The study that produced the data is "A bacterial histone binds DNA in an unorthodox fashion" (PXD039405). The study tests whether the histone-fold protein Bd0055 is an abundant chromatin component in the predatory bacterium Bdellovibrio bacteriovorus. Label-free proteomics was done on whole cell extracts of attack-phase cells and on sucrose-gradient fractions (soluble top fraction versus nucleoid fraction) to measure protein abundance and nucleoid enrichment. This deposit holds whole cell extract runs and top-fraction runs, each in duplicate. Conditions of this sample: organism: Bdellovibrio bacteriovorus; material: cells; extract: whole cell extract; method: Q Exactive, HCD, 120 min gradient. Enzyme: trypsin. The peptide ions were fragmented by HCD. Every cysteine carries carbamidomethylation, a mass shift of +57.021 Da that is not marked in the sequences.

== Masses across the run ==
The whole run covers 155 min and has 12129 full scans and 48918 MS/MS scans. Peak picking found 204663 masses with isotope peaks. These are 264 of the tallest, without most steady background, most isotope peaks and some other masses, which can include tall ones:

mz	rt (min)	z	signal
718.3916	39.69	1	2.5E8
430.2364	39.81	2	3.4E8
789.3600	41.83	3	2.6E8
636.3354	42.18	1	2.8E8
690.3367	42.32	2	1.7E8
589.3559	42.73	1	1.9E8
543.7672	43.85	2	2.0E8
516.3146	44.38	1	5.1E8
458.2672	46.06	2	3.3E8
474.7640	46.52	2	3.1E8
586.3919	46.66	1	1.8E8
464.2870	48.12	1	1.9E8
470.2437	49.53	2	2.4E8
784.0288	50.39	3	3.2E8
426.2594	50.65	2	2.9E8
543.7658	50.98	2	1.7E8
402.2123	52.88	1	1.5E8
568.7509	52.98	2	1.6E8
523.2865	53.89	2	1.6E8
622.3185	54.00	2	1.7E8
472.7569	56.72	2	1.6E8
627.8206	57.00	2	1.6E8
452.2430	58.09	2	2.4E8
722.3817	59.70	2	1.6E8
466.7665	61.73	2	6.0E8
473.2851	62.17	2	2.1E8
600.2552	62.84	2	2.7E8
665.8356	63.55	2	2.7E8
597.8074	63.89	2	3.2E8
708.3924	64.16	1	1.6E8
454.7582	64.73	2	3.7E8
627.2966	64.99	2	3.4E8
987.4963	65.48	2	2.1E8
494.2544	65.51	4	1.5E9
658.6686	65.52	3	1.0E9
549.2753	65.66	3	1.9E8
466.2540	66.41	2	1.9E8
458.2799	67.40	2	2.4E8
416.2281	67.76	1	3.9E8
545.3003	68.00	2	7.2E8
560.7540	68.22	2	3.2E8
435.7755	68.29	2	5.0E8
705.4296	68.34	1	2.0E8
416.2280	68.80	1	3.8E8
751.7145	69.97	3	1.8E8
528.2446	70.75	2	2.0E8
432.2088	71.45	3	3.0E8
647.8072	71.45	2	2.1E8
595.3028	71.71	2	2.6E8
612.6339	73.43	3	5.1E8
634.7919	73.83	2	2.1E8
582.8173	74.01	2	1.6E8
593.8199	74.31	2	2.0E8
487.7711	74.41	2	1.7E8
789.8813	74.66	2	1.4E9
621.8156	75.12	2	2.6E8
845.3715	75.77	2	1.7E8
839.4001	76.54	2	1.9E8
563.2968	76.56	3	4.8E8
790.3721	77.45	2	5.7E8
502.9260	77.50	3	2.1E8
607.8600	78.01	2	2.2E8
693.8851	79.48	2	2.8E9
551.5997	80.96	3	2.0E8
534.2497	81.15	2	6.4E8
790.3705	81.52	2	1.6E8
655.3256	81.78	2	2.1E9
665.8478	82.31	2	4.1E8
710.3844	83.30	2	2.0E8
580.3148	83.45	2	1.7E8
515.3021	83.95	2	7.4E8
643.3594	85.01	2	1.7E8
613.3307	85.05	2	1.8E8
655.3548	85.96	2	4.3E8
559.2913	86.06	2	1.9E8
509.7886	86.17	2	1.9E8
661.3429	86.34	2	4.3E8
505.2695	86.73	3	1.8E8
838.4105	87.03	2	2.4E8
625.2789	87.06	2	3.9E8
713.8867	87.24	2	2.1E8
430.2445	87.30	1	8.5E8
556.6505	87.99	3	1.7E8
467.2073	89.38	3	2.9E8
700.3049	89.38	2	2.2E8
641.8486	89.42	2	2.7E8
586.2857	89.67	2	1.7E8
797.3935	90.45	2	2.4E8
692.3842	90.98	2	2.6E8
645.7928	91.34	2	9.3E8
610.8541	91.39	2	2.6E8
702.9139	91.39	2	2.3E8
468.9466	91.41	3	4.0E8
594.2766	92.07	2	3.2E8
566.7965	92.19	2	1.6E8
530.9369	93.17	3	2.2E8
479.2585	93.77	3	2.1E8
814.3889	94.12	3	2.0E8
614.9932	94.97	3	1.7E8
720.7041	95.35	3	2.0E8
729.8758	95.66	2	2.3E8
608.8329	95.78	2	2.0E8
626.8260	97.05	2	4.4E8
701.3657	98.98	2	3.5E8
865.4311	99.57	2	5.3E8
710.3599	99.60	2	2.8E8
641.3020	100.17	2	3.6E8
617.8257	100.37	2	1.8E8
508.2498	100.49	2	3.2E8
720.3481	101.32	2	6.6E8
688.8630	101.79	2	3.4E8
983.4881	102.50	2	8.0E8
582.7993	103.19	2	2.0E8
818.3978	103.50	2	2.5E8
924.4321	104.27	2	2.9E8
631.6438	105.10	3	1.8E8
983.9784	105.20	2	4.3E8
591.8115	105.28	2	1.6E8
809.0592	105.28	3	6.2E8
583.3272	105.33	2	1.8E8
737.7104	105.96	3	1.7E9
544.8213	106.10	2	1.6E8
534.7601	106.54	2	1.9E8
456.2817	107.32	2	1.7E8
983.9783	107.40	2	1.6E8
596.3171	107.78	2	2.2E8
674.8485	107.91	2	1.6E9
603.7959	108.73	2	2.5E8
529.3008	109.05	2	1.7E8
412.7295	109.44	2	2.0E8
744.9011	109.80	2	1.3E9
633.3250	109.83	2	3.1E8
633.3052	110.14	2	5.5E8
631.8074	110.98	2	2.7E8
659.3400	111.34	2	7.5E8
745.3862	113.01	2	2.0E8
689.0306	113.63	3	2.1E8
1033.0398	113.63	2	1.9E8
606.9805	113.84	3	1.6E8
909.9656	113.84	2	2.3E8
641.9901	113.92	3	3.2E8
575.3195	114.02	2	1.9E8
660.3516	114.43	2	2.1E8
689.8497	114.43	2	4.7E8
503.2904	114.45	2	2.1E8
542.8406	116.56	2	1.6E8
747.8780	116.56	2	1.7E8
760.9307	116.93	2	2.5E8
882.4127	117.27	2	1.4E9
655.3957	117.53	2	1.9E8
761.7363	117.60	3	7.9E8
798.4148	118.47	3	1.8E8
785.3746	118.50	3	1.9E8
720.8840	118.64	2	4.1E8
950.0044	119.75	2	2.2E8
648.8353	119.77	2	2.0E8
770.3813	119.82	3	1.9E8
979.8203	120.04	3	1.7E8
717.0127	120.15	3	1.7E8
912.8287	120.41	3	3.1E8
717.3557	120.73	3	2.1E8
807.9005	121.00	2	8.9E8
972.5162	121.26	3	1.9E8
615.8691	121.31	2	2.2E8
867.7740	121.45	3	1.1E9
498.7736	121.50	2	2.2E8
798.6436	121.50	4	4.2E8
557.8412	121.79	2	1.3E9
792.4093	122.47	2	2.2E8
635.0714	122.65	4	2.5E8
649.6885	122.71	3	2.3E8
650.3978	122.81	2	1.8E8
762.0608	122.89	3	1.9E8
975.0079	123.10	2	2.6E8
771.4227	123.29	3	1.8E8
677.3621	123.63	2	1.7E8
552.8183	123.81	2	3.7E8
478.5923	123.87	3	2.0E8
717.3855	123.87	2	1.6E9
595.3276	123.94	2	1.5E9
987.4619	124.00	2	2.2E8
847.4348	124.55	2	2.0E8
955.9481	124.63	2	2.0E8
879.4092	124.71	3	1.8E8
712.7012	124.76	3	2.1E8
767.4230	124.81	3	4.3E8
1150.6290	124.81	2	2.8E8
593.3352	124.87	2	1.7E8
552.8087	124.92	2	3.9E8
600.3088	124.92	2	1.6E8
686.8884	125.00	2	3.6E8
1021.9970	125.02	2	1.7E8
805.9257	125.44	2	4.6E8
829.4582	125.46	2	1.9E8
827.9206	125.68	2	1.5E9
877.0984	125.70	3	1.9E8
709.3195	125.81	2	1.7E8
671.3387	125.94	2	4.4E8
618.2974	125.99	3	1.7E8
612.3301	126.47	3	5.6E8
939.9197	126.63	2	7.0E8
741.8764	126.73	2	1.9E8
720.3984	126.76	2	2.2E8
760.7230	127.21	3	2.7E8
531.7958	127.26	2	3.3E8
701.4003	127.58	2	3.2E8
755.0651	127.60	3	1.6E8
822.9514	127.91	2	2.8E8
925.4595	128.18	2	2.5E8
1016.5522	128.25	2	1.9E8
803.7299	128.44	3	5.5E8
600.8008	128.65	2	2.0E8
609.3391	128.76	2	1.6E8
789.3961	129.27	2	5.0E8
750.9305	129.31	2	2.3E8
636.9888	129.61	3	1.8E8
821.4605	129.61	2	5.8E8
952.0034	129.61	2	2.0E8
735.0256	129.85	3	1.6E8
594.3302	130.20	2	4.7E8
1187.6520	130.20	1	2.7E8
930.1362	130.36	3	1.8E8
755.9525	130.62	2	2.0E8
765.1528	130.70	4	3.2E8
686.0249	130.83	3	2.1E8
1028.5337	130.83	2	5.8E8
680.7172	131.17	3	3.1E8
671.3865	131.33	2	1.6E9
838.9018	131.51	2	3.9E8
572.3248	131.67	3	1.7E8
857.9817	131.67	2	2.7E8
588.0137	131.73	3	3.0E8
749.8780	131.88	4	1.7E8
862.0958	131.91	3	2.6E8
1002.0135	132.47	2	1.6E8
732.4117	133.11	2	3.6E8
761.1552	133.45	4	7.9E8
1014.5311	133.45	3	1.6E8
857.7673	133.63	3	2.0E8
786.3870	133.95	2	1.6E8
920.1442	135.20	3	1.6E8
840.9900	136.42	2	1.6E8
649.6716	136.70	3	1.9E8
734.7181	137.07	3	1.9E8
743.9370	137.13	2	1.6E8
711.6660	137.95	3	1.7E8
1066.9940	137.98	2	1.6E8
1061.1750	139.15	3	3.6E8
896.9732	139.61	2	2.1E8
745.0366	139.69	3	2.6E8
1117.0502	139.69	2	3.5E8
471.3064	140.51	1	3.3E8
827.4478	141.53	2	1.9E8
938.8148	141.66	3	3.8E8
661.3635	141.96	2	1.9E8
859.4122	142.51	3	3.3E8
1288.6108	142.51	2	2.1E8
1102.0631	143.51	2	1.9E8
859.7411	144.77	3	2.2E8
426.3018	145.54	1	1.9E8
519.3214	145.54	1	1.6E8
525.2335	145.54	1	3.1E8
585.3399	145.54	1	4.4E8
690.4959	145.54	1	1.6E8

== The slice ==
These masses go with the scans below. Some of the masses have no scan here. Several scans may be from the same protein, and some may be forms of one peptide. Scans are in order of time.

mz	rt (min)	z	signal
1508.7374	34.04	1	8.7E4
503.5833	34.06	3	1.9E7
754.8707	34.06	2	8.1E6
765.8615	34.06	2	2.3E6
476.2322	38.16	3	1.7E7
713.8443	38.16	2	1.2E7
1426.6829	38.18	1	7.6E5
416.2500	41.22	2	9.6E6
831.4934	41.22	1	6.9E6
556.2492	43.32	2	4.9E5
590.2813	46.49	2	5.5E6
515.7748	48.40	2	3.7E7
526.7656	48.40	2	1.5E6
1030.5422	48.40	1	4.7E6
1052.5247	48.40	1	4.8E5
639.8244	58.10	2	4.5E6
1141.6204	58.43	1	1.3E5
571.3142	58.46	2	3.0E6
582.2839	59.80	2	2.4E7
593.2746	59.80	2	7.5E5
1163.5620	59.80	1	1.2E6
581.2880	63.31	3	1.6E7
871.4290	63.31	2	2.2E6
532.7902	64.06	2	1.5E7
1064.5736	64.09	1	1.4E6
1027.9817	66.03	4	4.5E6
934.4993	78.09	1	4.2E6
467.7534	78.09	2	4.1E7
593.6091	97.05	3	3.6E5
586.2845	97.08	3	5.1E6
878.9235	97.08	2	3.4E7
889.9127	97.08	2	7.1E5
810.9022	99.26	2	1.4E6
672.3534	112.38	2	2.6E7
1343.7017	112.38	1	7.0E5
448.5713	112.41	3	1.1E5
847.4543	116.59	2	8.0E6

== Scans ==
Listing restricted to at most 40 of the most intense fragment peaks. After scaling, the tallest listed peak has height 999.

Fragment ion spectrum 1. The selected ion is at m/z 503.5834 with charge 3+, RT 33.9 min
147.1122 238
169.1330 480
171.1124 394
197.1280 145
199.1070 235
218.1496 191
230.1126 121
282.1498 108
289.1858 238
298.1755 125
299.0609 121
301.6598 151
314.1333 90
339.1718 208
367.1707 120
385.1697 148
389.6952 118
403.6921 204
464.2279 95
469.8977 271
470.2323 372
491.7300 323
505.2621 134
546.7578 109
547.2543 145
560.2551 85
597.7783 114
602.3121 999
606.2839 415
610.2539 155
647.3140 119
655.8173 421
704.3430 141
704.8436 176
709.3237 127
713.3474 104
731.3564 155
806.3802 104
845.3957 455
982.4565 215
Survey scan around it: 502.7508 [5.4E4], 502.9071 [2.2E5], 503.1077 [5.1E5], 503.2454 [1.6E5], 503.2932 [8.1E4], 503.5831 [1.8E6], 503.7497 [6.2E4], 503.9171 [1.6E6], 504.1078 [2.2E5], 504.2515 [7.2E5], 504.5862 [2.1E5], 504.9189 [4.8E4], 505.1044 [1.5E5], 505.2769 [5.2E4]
Labelled peaks: [(147.1122, "y1 +K"), (218.1496, "y2 +A"), (289.1858, "y3 +A"), (505.2621, "y5 +SE"), (602.3121, "y6 +P"), (301.6598, "y6 2+"), (731.3564, "y7 +E"), (845.3957, "y8 +N"), (982.4565, "y9 +H"), (491.7300, "y9 2+"), (606.2839, "y11 2+ +TQ"), (655.8173, "y12 2+ +V"), (704.3430, "y13 2+ +P"), (469.8977, "y13 3+"), (199.1070, "b2 +TP"), (298.1755, "b3 +V"), (389.6952, "b7 2+"), (713.3474, "y7-H2O"), (546.7578, "y10-H2O 2+"), (647.3140, "b6-NH3"), (171.1124, "a2"), (169.1330, "int. PV-CO"), (197.1280, "int. PV"), (230.1126, "int. TQ"), (314.1333, "int. EPS"), (367.1707, "int. TQH"), (385.1697, "int. PSEA"), (470.2323, "y13 3+ iso1"), (547.2543, "y10-H2O 2+ iso1"), (704.8436, "y13 2+ iso1")]
Match: TPVTQHNEPSEAAK
Match probability: 99%

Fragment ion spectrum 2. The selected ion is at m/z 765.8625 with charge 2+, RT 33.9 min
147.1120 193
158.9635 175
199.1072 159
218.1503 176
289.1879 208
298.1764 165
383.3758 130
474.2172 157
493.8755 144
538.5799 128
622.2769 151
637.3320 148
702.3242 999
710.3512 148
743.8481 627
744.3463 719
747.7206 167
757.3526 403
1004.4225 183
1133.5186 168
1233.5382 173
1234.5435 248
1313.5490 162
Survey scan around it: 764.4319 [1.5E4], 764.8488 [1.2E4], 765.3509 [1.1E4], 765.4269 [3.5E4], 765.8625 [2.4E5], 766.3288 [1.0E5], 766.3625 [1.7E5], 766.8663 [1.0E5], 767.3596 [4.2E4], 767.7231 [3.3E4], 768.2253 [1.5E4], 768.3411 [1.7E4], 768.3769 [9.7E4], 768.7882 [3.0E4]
Labelled peaks: [(147.1120, "y1 +K"), (218.1503, "y2 +A"), (289.1879, "y3 +A"), (1004.4225, "y9"), (1233.5382, "y11 +TQ"), (199.1072, "b2 +TP"), (298.1764, "b3 +V"), (1313.5490, "b12"), (757.3526, "p-NH3 2+"), (1234.5435, "y11 iso1")]
Match: TPVTQHNEPSEAAK with a sodium ion in place of a proton (+21.982 Da) (unlocalised)
Match probability: 40%
Alternatives: anything else (60%)

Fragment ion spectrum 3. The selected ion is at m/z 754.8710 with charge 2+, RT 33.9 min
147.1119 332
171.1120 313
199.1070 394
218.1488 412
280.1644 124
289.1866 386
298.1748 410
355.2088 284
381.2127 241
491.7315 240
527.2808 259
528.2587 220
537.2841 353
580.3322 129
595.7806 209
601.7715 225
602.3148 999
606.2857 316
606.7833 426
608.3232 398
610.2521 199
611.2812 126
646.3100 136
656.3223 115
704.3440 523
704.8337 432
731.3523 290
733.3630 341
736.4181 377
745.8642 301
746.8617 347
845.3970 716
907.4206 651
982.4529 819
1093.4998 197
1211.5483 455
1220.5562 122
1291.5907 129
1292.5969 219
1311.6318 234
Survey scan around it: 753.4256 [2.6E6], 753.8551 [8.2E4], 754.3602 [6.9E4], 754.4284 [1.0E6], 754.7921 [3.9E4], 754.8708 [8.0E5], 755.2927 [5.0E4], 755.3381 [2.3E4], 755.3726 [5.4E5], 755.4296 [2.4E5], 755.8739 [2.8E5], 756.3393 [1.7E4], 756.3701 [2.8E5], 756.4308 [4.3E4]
The same neutral mass as scan 1, at another charge and at about the same time. Shared peaks include scan 1's y3, y6, y7, y8, y9, y9 2+, y11 2+ and y13 2+.
Labelled peaks: [(147.1119, "y1 +K"), (218.1488, "y2 +A"), (289.1866, "y3 +A"), (602.3148, "y6 +PSE"), (731.3523, "y7 +E"), (845.3970, "y8 +N"), (982.4529, "y9 +H"), (491.7315, "y9 2+"), (1211.5483, "y11 +TQ"), (606.2857, "y11 2+"), (704.3440, "y13 2+ +PV"), (199.1070, "b2 +TP"), (298.1748, "b3 +V"), (527.2808, "b5 +TQ"), (907.4206, "b8 +HNE"), (1220.5562, "b11 +PSE"), (1291.5907, "b12 +A"), (1093.4998, "y10-NH3"), (280.1644, "b3-H2O"), (381.2127, "b4-H2O"), (601.7715, "b11-H2O 2+"), (171.1120, "a2"), (745.8642, "p-H2O 2+"), (606.7833, "y11 2+ iso1")]
Match: TPVTQHNEPSEAAK
Match probability: 99%

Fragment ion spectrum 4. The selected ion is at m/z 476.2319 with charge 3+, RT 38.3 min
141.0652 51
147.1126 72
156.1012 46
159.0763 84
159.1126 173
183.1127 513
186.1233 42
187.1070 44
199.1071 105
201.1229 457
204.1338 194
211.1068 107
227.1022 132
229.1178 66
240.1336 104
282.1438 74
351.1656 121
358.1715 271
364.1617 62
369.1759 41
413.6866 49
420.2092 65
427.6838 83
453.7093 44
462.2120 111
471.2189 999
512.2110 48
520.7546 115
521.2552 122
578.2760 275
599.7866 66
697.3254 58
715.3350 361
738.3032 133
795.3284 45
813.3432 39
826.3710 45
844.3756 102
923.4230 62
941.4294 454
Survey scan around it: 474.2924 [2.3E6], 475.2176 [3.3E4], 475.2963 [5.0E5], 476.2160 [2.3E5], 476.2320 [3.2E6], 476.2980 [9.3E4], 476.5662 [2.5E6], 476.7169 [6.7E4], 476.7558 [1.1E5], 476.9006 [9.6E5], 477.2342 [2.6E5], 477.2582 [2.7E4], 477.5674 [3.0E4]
Labelled peaks: [(147.1126, "y1 +K"), (204.1338, "y2 +G"), (420.2092, "y4 +SE"), (521.2552, "y5 +T"), (578.2760, "y6 +G"), (715.3350, "y7 +H"), (358.1715, "y7 2+"), (844.3756, "y8 +E"), (941.4294, "y9 +P"), (471.2189, "y9 2+"), (520.7546, "y10 2+ +V"), (599.7866, "y12 2+ +AS"), (229.1178, "b2 +EV"), (186.1233, "y2-H2O"), (187.1070, "y2-NH3"), (697.3254, "y7-H2O"), (826.3710, "y8-H2O"), (413.6866, "y8-H2O 2+"), (923.4230, "y9-H2O"), (462.2120, "y9-H2O 2+"), (211.1068, "b2-H2O"), (282.1438, "b3-H2O"), (369.1759, "b4-H2O"), (201.1229, "a2"), (141.0652, "int. AS-H2O"), (159.0763, "int. AS"), (199.1071, "int. PE-CO"), (227.1022, "int. PE"), (364.1617, "int. PEH")]
Match: EVASVPEHGTSEGK
Match probability: 99%

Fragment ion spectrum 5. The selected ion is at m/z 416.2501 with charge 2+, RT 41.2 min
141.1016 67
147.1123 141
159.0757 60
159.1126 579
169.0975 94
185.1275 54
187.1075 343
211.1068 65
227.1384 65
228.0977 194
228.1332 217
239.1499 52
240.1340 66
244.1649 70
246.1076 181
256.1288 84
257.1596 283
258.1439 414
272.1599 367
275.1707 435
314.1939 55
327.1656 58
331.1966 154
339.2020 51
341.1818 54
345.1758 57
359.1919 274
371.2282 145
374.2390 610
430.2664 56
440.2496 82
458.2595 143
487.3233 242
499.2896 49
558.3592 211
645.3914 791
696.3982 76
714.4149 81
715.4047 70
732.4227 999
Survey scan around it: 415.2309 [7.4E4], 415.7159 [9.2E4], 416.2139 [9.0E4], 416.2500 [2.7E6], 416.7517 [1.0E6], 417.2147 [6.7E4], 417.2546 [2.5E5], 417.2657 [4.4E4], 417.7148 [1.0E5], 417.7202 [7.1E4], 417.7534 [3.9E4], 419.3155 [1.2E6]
Labelled peaks: [(147.1123, "y1 +K"), (275.1707, "y2 +Q"), (374.2390, "y3 +V"), (487.3233, "y4 +I"), (244.1649, "y4 2+"), (558.3592, "y5 +A"), (645.3914, "y6 +S"), (732.4227, "y7 +S"), (187.1075, "b2 +VS"), (345.1758, "b4 +SA"), (458.2595, "b5 +I"), (257.1596, "y2-H2O"), (258.1439, "y2-NH3"), (314.1939, "y6-H2O 2+"), (714.4149, "y7-H2O"), (169.0975, "b2-H2O"), (256.1288, "b3-H2O"), (327.1656, "b4-H2O"), (440.2496, "b5-H2O"), (159.1126, "a2"), (430.2664, "a5"), (159.0757, "int. SA"), (185.1275, "int. AI"), (228.0977, "int. SSA-H2O"), (228.1332, "int. VQ"), (246.1076, "int. SSA"), (272.1599, "int. SAI"), (359.1919, "int. SSAI"), (371.2282, "int. SAIV")]
Match: VSSAIVQK
Match probability: 99%

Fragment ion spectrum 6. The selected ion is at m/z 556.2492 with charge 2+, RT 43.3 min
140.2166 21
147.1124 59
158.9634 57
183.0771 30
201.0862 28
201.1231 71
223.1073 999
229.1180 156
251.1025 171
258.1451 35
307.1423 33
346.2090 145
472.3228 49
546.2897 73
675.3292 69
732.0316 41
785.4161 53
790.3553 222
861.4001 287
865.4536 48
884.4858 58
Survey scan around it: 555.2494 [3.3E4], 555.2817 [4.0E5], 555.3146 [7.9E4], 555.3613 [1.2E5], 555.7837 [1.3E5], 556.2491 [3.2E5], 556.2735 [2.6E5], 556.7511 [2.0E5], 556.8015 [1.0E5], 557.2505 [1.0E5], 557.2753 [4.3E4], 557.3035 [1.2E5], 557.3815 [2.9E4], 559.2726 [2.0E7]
Labelled peaks: [(147.1124, "y1 +K"), (346.2090, "y3 +AQ"), (546.2897, "y5 +AE"), (675.3292, "y6 +E"), (790.3553, "y7 +D"), (861.4001, "y8 +A"), (251.1025, "b2 +SY"), (258.1451, "y2-NH3"), (223.1073, "a2"), (183.0771, "int. EA-H2O"), (201.0862, "int. EA")]
Match: SYADEAEAQK
Match probability: 99%

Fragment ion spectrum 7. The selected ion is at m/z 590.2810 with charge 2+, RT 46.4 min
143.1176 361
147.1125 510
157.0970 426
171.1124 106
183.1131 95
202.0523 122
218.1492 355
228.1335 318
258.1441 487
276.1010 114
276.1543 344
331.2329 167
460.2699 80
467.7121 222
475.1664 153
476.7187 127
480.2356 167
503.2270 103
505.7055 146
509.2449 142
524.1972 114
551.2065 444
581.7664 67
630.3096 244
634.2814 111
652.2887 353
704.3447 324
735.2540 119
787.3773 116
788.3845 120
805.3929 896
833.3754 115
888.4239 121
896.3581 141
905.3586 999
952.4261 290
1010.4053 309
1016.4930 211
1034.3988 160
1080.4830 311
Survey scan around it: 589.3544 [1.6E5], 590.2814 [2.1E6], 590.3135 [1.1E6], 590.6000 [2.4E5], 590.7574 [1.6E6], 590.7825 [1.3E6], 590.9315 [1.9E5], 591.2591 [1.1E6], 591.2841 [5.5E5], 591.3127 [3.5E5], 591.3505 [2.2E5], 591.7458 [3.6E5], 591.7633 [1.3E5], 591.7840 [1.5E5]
Labelled peaks: [(147.1125, "y1 +K"), (218.1492, "y2 +A"), (331.2329, "y3 +I"), (704.3447, "y6 +DEE"), (805.3929, "y7 +T"), (952.4261, "y8 +M(ox)"), (476.7187, "y8 2+"), (1080.4830, "y10 +GA"), (157.0970, "b2 +VG"), (228.1335, "b3 +A"), (787.3773, "y7-H2O"), (888.4239, "y8-CH4SO"), (467.7121, "y8-H2O 2+"), (503.2270, "y9-H2O 2+"), (1016.4930, "y10-CH4SO"), (581.7664, "p-NH3 2+"), (276.1010, "int. GAM(ox)"), (475.1664, "int. TDEE")]
Match: VGAM(ox)TDEEIAK
Match probability: 99%

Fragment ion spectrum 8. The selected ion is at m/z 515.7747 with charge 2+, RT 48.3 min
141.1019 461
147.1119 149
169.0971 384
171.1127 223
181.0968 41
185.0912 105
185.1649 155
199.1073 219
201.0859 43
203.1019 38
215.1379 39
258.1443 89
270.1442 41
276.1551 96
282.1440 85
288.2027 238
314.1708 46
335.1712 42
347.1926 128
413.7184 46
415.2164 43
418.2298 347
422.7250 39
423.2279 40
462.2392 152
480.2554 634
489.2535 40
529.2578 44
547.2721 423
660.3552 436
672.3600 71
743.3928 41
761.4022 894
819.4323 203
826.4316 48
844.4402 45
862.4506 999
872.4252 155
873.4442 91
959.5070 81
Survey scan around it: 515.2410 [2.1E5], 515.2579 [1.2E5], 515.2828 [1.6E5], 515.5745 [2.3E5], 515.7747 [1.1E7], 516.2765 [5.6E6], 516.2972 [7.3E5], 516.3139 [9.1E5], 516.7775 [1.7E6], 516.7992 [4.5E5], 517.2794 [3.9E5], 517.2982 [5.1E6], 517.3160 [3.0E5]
Labelled peaks: [(147.1119, "y1 +K"), (276.1551, "y2 +E"), (347.1926, "y3 +A"), (418.2298, "y4 +A"), (547.2721, "y5 +E"), (660.3552, "y6 +L"), (761.4022, "y7 +T"), (862.4506, "y8 +T"), (959.5070, "y9 +P"), (480.2554, "y9 2+"), (169.0971, "b2 +AP"), (270.1442, "b3 +T"), (258.1443, "y2-H2O"), (529.2578, "y5-H2O"), (743.3928, "y7-H2O"), (844.4402, "y8-H2O"), (422.7250, "y8-H2O 2+"), (141.1019, "a2"), (171.1127, "int. PT-CO"), (181.0968, "int. PT-H2O"), (185.0912, "int. TT-H2O"), (199.1073, "int. PT"), (201.0859, "int. EA"), (203.1019, "int. TT"), (215.1379, "int. TL"), (314.1708, "int. LEA"), (415.2164, "int. TLEA"), (423.2279, "y8-H2O 2+ iso1")]
Match: APTTLEAAEK
Match probability: 99%

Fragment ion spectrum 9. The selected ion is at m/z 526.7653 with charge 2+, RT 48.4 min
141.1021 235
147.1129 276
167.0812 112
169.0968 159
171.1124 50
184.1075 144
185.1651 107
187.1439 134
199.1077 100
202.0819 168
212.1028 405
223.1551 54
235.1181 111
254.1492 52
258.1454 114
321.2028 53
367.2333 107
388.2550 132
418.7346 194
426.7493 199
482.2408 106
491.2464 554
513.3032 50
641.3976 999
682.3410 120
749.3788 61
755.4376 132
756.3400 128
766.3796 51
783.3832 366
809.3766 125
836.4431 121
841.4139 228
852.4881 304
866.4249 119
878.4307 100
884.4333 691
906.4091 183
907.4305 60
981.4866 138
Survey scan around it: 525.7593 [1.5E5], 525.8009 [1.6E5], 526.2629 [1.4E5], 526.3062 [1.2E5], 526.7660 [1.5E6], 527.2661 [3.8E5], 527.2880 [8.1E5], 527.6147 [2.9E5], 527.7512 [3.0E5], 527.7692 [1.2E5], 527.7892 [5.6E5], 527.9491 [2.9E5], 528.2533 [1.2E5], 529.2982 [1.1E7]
Compared with scan 8, the neutral mass is about 21.98 Da heavier. The peaks in common include scan 8's b2 and y1. Moved by the same mass, divided by the ion's charge: that scan's y6 to 682.3410, y7 to 783.3832, y8 to 884.4333, y9 to 981.4866, y9 2+ to 491.2464.
Labelled peaks: [(147.1129, "y1 +K"), (682.3410, "y6"), (783.3832, "y7 +T"), (884.4333, "y8 +T"), (981.4866, "y9 +P"), (491.2464, "y9 2+"), (169.0968, "b2 +AP"), (906.4091, "b9"), (866.4249, "y8-H2O"), (482.2408, "y9-H2O 2+"), (141.1021, "a2")]
Match: APTTLEAAEK with a sodium ion in place of a proton (+21.982 Da) (unlocalised)
Match probability: 90%

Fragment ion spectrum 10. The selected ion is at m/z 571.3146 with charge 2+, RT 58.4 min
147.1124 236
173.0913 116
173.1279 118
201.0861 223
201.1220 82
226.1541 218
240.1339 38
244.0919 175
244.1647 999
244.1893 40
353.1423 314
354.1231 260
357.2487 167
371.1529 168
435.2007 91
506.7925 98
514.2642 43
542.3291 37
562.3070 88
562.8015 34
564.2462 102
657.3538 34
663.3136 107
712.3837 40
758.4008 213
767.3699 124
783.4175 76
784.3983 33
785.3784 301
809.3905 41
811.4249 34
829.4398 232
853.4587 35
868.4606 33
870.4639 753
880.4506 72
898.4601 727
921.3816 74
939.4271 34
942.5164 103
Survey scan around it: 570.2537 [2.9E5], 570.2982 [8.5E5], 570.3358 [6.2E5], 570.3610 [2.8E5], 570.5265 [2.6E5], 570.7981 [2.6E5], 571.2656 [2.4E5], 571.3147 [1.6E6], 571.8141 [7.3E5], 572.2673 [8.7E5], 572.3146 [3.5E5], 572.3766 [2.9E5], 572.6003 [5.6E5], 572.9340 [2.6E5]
Labelled peaks: [(147.1124, "y1 +K"), (244.1647, "y2 +P"), (357.2487, "y3 +L"), (506.7925, "y9 2+"), (514.2642, "b4"), (785.3784, "b7 +PSS"), (898.4601, "b8 +L"), (226.1541, "y2-H2O"), (767.3699, "b7-H2O"), (880.4506, "b8-H2O"), (870.4639, "a8"), (562.3070, "p-H2O 2+"), (562.8015, "p-NH3 2+"), (173.1279, "int. SL-CO"), (201.1220, "int. SL")]
Match: EDRLPSSLPK
Match probability: 99%

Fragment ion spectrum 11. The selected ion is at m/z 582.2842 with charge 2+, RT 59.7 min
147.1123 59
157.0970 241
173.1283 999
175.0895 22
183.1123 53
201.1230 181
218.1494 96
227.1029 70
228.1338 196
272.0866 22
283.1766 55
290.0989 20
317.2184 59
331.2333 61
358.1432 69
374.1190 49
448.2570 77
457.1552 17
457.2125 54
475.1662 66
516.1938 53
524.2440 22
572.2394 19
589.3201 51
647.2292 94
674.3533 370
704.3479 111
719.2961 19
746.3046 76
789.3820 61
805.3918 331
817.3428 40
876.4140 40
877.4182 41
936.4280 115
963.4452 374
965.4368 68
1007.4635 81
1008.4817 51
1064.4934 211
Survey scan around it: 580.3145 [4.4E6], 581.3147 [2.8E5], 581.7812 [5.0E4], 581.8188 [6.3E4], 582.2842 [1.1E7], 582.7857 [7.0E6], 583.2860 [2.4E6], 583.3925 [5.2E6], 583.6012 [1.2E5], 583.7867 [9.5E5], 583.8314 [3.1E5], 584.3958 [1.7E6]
Against scan 7, the neutral mass is about 15.99 Da lighter. Recurring here: that scan's b2, b3, y1, y2, y3, y6 and y7. Shifted by that mass: scan 7's y8 to 936.4280, y10 to 1064.4934.
Labelled peaks: [(147.1123, "y1 +K"), (218.1494, "y2 +A"), (331.2333, "y3 +I"), (589.3201, "y5 +EE"), (704.3479, "y6 +D"), (805.3918, "y7 +T"), (936.4280, "y8 +M"), (1007.4635, "y9 +A"), (1064.4934, "y10 +G"), (157.0970, "b2 +VG"), (228.1338, "b3 +A"), (201.1230, "y2-NH3"), (374.1190, "int. DEE"), (475.1662, "int. TDEE")]
Match: VGAMTDEEIAK
Match probability: 99%

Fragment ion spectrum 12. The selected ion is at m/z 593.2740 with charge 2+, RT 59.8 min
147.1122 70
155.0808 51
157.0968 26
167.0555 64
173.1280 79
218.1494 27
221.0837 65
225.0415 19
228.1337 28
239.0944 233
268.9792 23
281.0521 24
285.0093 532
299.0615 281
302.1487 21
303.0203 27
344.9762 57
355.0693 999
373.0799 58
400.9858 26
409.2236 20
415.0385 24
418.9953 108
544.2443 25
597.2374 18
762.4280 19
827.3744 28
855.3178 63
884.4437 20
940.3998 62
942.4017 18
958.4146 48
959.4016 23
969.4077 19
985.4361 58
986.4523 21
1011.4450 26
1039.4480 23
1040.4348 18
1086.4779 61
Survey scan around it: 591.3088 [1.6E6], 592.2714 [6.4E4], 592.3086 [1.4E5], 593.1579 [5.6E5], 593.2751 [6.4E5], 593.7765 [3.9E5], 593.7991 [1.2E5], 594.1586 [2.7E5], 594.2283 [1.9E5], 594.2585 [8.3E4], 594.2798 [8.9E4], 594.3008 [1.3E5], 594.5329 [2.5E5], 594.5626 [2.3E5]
Labelled peaks: [(147.1122, "y1 +K"), (218.1494, "y2 +A"), (827.3744, "y7"), (958.4146, "y8 +M"), (1086.4779, "y10 +GA"), (157.0968, "b2 +VG"), (228.1337, "b3 +A"), (855.3178, "b8"), (940.3998, "y8-H2O"), (1011.4450, "y9-H2O")]
Match: VGAMTDEEIAK, carrying a sodium ion in place of a proton (+21.982 Da) at an undetermined site
Match probability: 40%
Alternatives: anything else (60%)

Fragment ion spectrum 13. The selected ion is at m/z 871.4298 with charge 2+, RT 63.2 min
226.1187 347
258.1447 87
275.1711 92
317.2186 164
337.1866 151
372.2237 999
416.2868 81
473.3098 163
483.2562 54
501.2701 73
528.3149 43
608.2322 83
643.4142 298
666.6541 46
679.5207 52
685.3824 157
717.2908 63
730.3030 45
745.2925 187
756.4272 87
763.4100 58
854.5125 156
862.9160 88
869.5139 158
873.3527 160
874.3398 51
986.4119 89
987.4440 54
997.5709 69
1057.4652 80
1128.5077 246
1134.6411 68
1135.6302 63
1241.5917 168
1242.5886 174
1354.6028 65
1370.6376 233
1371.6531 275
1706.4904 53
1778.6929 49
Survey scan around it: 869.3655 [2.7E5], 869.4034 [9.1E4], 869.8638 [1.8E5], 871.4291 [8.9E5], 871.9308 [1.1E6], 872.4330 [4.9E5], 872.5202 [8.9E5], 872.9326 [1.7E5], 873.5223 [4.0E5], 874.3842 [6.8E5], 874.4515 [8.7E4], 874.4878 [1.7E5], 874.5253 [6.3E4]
Labelled peaks: [(275.1711, "y2 +QK"), (372.2237, "y3 +P"), (501.2701, "y4 +E"), (685.3824, "y6 +AL"), (756.4272, "y7 +A"), (869.5139, "y8 +L"), (997.5709, "y9 +Q"), (1134.6411, "y10 +H"), (608.2322, "b5"), (745.2925, "b6 +H"), (873.3527, "b7 +Q"), (1057.4652, "b9 +LA"), (1128.5077, "b10 +A"), (1241.5917, "b11 +L"), (1370.6376, "b12 +E"), (258.1447, "y2-NH3"), (483.2562, "y4-H2O"), (862.9160, "p-NH3 2+"), (226.1187, "int. PQ"), (1242.5886, "b11 iso1")]
Match: YSDNQHQLAALEPQK
Match probability: 99%

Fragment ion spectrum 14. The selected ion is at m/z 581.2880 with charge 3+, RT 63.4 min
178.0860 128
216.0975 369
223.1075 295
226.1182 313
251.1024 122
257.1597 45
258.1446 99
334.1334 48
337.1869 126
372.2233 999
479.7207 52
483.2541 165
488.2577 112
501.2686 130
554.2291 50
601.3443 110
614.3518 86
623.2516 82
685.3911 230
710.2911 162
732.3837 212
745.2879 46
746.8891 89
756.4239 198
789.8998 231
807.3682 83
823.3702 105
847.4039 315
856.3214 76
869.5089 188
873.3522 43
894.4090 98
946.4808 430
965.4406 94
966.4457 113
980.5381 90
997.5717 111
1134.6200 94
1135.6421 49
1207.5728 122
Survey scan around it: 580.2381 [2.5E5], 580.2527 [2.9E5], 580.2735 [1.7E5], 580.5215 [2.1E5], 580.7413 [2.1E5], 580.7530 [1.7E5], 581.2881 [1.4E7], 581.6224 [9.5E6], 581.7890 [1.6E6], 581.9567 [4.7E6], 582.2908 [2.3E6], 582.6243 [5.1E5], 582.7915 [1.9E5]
Same neutral mass as scan 13, at another charge and at about the same time. Recurring here: that scan's b7, y3, y4, y6, y7, y8, y9 and y10.
Labelled peaks: [(372.2233, "y3 +PQK"), (501.2686, "y4 +E"), (614.3518, "y5 +L"), (685.3911, "y6 +A"), (756.4239, "y7 +A"), (869.5089, "y8 +L"), (997.5717, "y9 +Q"), (1134.6200, "y10 +H"), (789.8998, "y14 2+"), (251.1024, "b2 +YS"), (745.2879, "b6"), (873.3522, "b7 +Q"), (257.1597, "y2-H2O"), (258.1446, "y2-NH3"), (483.2541, "y4-H2O"), (980.5381, "y9-NH3"), (856.3214, "b7-NH3"), (223.1075, "a2"), (226.1182, "int. PQ")]
Match: YSDNQHQLAALEPQK
Match probability: 99%

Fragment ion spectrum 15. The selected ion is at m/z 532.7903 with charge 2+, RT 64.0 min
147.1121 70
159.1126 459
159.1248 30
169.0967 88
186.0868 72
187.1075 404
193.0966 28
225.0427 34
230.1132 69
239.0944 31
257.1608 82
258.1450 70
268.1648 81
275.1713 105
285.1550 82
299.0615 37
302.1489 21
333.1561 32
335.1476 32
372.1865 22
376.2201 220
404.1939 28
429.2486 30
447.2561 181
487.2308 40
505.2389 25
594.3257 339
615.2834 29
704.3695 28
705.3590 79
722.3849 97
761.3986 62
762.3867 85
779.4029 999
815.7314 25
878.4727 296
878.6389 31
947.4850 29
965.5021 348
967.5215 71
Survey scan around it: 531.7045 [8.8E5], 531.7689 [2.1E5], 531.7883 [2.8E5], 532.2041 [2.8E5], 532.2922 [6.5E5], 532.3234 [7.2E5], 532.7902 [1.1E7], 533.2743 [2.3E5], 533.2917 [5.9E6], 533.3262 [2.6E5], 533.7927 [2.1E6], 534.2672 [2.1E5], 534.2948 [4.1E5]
Labelled peaks: [(147.1121, "y1 +K"), (275.1713, "y2 +Q"), (376.2201, "y3 +T"), (447.2561, "y4 +A"), (594.3257, "y5 +F"), (722.3849, "y6 +Q"), (779.4029, "y7 +G"), (878.4727, "y8 +V"), (965.5021, "y9 +S"), (187.1075, "b2 +VS"), (257.1608, "y2-H2O"), (258.1450, "y2-NH3"), (429.2486, "y4-H2O"), (704.3695, "y6-H2O"), (705.3590, "y6-NH3"), (761.3986, "y7-H2O"), (762.3867, "y7-NH3"), (947.4850, "y9-H2O"), (169.0967, "b2-H2O"), (268.1648, "b3-H2O"), (159.1126, "a2"), (186.0868, "int. GQ"), (230.1132, "int. TQ"), (285.1550, "int. VGQ"), (333.1561, "int. GQF"), (372.1865, "int. SVGQ"), (404.1939, "int. GQFA")]
Match: VSVGQFATQK
Match probability: 99%

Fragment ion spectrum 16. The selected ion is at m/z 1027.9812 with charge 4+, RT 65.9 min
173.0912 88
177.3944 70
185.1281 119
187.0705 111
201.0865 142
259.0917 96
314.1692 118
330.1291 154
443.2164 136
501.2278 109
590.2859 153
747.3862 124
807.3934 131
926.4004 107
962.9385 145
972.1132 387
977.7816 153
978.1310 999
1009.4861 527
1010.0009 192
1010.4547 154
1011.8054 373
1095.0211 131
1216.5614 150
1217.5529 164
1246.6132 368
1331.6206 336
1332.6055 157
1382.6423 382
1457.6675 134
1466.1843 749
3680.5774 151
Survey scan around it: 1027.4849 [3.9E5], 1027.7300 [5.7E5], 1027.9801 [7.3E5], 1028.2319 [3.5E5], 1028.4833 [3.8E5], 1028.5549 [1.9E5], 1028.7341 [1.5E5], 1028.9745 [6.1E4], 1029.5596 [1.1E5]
Labelled peaks: [(747.3862, "y7"), (1246.6132, "y12"), (1095.0211, "y22 2+"), (1216.5614, "y24 2+ +NE"), (1331.6206, "y26 2+ +TE"), (1466.1843, "y29 2+ +PAT"), (977.7816, "y29 3+"), (185.1281, "b2 +LA"), (314.1692, "b3 +E"), (443.2164, "b4 +E"), (590.2859, "b5 +F"), (1010.4547, "b30 3+"), (1457.6675, "y29-NH3 2+"), (330.1291, "int. AEE")]
Match: LAEEFVADEATPATTENEATPAHGEHAAPAGHHGEIAETK as its M+2 isotope
Match probability: 90%

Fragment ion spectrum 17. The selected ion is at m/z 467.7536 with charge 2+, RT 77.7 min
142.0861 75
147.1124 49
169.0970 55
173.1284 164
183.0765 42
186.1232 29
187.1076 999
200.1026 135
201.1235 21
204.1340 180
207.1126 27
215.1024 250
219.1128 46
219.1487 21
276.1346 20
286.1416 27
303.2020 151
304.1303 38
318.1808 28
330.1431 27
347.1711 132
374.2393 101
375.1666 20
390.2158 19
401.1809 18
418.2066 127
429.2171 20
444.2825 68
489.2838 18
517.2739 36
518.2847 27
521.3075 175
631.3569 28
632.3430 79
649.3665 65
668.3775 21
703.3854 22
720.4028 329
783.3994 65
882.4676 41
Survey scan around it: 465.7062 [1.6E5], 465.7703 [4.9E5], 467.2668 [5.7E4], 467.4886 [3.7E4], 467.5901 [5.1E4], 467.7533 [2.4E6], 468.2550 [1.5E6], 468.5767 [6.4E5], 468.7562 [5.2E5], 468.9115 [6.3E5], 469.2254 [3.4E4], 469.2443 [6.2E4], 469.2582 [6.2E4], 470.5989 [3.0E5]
Labelled peaks: [(147.1124, "y1 +K"), (204.1340, "y2 +G"), (303.2020, "y3 +V"), (374.2393, "y4 +A"), (521.3075, "y5 +F"), (649.3665, "y6 +Q"), (720.4028, "y7 +A"), (215.1024, "b2 +DV"), (286.1416, "b3 +A"), (186.1232, "y2-H2O"), (632.3430, "y6-NH3"), (187.1076, "a2"), (200.1026, "int. AQ"), (219.1128, "int. FA"), (276.1346, "int. QF"), (318.1808, "int. FAV"), (347.1711, "int. AQF"), (418.2066, "int. AQFA")]
Match: DVAQFAVGK
Match probability: 99%

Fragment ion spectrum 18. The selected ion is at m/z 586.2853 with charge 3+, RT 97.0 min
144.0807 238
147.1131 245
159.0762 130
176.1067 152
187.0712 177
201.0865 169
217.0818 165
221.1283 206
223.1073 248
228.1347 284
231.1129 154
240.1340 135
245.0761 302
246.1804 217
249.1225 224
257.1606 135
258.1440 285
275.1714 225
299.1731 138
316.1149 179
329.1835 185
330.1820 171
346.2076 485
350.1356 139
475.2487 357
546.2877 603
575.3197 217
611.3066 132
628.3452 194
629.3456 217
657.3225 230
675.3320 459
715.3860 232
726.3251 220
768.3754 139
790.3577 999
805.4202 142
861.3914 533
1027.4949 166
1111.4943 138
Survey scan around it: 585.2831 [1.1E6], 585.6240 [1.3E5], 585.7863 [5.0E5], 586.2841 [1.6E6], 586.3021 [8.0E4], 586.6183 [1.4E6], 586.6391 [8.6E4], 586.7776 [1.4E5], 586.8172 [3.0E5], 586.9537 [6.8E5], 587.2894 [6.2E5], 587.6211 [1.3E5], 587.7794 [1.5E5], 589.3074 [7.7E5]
Relative to scan 6, this peptide measures about 645.35 Da heavier. Recurring here: that scan's y1, y3, y5, y6, y7 and y8.
Labelled peaks: [(147.1131, "y1 +K"), (275.1714, "y2 +Q"), (346.2076, "y3 +A"), (475.2487, "y4 +E"), (546.2877, "y5 +A"), (675.3320, "y6 +E"), (790.3577, "y7 +D"), (861.3914, "y8 +A"), (1111.4943, "y10 +SY"), (249.1225, "b2 +FT"), (575.3197, "b5 +VQV"), (257.1606, "y2-H2O"), (258.1440, "y2-NH3"), (329.1835, "y3-NH3"), (657.3225, "y6-H2O"), (231.1129, "b2-H2O"), (330.1820, "b3-H2O"), (628.3452, "b6-H2O"), (715.3860, "b7-H2O"), (221.1283, "a2"), (159.0762, "int. AS"), (187.0712, "int. AD"), (201.0865, "int. EA"), (217.0818, "int. DE-CO"), (228.1347, "int. VQ"), (245.0761, "int. DE"), (299.1731, "int. QVA"), (316.1149, "int. ADE"), (350.1356, "int. YAD")]
Match: FTVQVASYADEAEAQK
Match probability: 99%

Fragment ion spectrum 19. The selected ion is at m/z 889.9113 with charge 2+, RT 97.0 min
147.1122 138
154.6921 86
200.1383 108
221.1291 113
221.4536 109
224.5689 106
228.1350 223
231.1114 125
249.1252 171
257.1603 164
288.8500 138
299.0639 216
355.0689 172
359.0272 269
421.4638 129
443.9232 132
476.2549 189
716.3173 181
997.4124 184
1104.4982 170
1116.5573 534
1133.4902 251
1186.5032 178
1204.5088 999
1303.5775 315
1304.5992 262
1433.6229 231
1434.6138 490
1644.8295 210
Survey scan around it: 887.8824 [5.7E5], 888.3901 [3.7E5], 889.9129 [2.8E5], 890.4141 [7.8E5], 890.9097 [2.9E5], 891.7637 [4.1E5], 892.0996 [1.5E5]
Relative to scan 18, this peptide measures about 21.97 Da heavier. The peaks in common include that scan's b2 and y1. Moved by the same mass: scan 18's y10 to 1133.4902.
Labelled peaks: [(147.1122, "y1 +K"), (1133.4902, "y10"), (1204.5088, "y11 +A"), (1303.5775, "y12 +V"), (716.3173, "y13 2+ +Q"), (249.1252, "b2 +FT"), (476.2549, "b4 +VQ"), (1104.4982, "b10"), (1304.5992, "b12 +EA"), (1433.6229, "b13 +E"), (257.1603, "y2-H2O"), (1186.5032, "y11-H2O"), (231.1114, "b2-H2O"), (221.1291, "a2"), (200.1383, "int. VQ-CO"), (228.1350, "int. VQ")]
Match: FTVQVASYADEAEAQK with a sodium ion in place of a proton (+21.982 Da) (unlocalised)
Match probability: 90%

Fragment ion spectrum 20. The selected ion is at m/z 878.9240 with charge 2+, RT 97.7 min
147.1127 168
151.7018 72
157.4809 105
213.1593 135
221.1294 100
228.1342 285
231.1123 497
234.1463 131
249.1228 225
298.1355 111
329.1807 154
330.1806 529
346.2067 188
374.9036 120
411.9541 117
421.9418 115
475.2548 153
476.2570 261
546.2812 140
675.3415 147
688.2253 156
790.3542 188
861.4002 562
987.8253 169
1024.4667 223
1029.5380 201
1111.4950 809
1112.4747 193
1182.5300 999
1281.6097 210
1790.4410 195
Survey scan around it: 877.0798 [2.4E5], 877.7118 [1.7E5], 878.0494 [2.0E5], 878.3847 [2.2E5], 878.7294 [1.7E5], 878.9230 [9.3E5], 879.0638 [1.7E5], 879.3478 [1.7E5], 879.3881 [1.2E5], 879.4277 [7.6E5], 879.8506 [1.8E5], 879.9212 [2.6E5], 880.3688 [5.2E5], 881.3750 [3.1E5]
Same neutral mass as scan 18, in a different charge state. Shared peaks include that scan's y1, y3, y4, y5, y6, y7, y8 and y10.
Labelled peaks: [(147.1127, "y1 +K"), (346.2067, "y3 +AQ"), (475.2548, "y4 +E"), (546.2812, "y5 +A"), (675.3415, "y6 +E"), (790.3542, "y7 +D"), (861.4002, "y8 +A"), (1024.4667, "y9 +Y"), (1111.4950, "y10 +S"), (1182.5300, "y11 +A"), (1281.6097, "y12 +V"), (249.1228, "b2 +FT"), (476.2570, "b4 +VQ"), (329.1807, "y3-NH3"), (231.1123, "b2-H2O"), (330.1806, "b3-H2O"), (221.1294, "a2"), (228.1342, "int. VQ")]
Match: FTVQVASYADEAEAQK
Match probability: 99%

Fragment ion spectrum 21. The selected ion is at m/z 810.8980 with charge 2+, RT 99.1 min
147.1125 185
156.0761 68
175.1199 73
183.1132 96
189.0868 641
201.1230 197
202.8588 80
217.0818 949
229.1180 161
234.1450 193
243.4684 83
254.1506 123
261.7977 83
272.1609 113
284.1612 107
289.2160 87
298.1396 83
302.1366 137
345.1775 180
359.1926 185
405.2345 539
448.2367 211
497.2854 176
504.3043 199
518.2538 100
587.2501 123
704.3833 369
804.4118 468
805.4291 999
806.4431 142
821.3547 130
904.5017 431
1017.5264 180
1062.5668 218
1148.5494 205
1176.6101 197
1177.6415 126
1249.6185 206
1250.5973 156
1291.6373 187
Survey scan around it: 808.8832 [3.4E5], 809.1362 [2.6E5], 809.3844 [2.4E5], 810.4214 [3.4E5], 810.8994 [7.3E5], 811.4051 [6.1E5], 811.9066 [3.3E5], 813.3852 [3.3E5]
Labelled peaks: no ion series assigned
Match: no reliable match

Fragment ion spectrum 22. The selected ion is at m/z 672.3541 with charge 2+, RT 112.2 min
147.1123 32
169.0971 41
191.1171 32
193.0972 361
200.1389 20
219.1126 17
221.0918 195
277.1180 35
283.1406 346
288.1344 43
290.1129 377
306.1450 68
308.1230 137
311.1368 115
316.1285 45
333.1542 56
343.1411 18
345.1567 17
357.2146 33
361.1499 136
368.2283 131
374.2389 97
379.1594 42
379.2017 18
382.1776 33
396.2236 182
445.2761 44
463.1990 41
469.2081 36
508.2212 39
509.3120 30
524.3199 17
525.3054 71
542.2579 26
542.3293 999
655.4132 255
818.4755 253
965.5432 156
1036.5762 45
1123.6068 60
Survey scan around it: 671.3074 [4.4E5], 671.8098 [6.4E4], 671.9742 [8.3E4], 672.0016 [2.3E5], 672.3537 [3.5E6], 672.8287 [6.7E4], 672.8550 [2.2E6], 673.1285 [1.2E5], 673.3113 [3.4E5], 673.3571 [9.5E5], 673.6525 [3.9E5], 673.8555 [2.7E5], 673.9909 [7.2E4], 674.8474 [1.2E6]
Labelled peaks: [(147.1123, "y1 +K"), (374.2389, "y3 +NI"), (445.2761, "y4 +A"), (542.3293, "y5 +P"), (655.4132, "y6 +I"), (818.4755, "y7 +Y"), (965.5432, "y8 +F"), (1036.5762, "y9 +A"), (1123.6068, "y10 +S"), (221.0918, "b2 +GY"), (308.1230, "b3 +S"), (379.1594, "b4 +A"), (357.2146, "y3-NH3"), (525.3054, "y5-NH3"), (290.1129, "b3-H2O"), (361.1499, "b4-H2O"), (508.2212, "b5-H2O"), (193.0972, "a2"), (169.0971, "int. PA"), (191.1171, "int. AF-CO"), (219.1126, "int. AF"), (283.1406, "int. PAN"), (288.1344, "int. SAF-H2O"), (306.1450, "int. SAF"), (311.1368, "int. FY"), (382.1776, "int. AFY"), (396.2236, "int. IPAN"), (469.2081, "int. YSAF")]
Match: GYSAFYIPANIK
Match probability: 99%

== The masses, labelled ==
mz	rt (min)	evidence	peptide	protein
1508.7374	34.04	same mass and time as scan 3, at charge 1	TPVTQHNEPSEAAK	rlpA
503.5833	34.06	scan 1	TPVTQHNEPSEAAK	rlpA
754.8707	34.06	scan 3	TPVTQHNEPSEAAK	rlpA
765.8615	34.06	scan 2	TPVTQHNEPSEAAK with a sodium ion in place of a proton (+21.982 Da) (unlocalised) (only a guess)	rlpA, if the peptide is right
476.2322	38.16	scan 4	EVASVPEHGTSEGK	rlpA
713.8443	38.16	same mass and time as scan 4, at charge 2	EVASVPEHGTSEGK	rlpA
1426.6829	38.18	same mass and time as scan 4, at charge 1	EVASVPEHGTSEGK	rlpA
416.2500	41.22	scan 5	VSSAIVQK	rlpA
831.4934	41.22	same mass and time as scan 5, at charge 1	VSSAIVQK	rlpA
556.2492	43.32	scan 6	SYADEAEAQK	rlpA
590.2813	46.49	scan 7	VGAM(ox)TDEEIAK	rlpA
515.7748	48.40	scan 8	APTTLEAAEK	rlpA
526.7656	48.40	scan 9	APTTLEAAEK and a sodium ion in place of a proton (+21.982 Da), position not fixed by the fragments	rlpA
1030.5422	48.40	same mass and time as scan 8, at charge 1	APTTLEAAEK	rlpA
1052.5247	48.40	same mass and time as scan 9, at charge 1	APTTLEAAEK with a sodium ion in place of a proton (+21.982 Da); the site is not settled	rlpA
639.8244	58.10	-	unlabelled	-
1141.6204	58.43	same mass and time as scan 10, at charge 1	EDRLPSSLPK	rlpA
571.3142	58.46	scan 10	EDRLPSSLPK	rlpA
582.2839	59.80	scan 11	VGAMTDEEIAK	rlpA
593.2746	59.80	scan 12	VGAMTDEEIAK, carrying a sodium ion in place of a proton (+21.982 Da) at an undetermined site (only a guess)	rlpA, if the peptide is right
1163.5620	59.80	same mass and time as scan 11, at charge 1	VGAMTDEEIAK	rlpA
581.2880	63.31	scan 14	YSDNQHQLAALEPQK	rlpA
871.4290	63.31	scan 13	YSDNQHQLAALEPQK	rlpA
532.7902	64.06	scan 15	VSVGQFATQK	rlpA
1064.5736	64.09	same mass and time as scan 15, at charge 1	VSVGQFATQK	rlpA
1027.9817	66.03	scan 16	LAEEFVADEATPATTENEATPAHGEHAAPAGHHGEIAETK as its M+2 isotope	rlpA
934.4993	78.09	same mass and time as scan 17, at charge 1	DVAQFAVGK	rlpA
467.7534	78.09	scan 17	DVAQFAVGK	rlpA
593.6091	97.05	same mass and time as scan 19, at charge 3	FTVQVASYADEAEAQK with a sodium ion in place of a proton (+21.982 Da) (unlocalised)	rlpA
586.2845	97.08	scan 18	FTVQVASYADEAEAQK	rlpA
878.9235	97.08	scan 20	FTVQVASYADEAEAQK	rlpA
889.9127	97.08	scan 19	FTVQVASYADEAEAQK, carrying a sodium ion in place of a proton (+21.982 Da) at an undetermined site	rlpA
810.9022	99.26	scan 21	unlabelled	-
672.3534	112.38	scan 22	GYSAFYIPANIK	rlpA
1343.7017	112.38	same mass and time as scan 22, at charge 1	GYSAFYIPANIK	rlpA
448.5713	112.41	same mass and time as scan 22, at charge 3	GYSAFYIPANIK	rlpA
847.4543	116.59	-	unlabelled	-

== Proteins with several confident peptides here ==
- Scans 1, 3, 4, 5, 6, 7, 8, 9, 10, 11, 13, 14, 15, 16, 17, 18, 19, 20 and 22: 13 peptides of A rare lipoprotein A (rlpA, Q6MI39). These scans cover residues 37-51, 59-123, 144-157, 164-173, 179-213, 222-233, 240-249 and 264-271 of its 274 residues. Scans 2 and 12 may belong here too.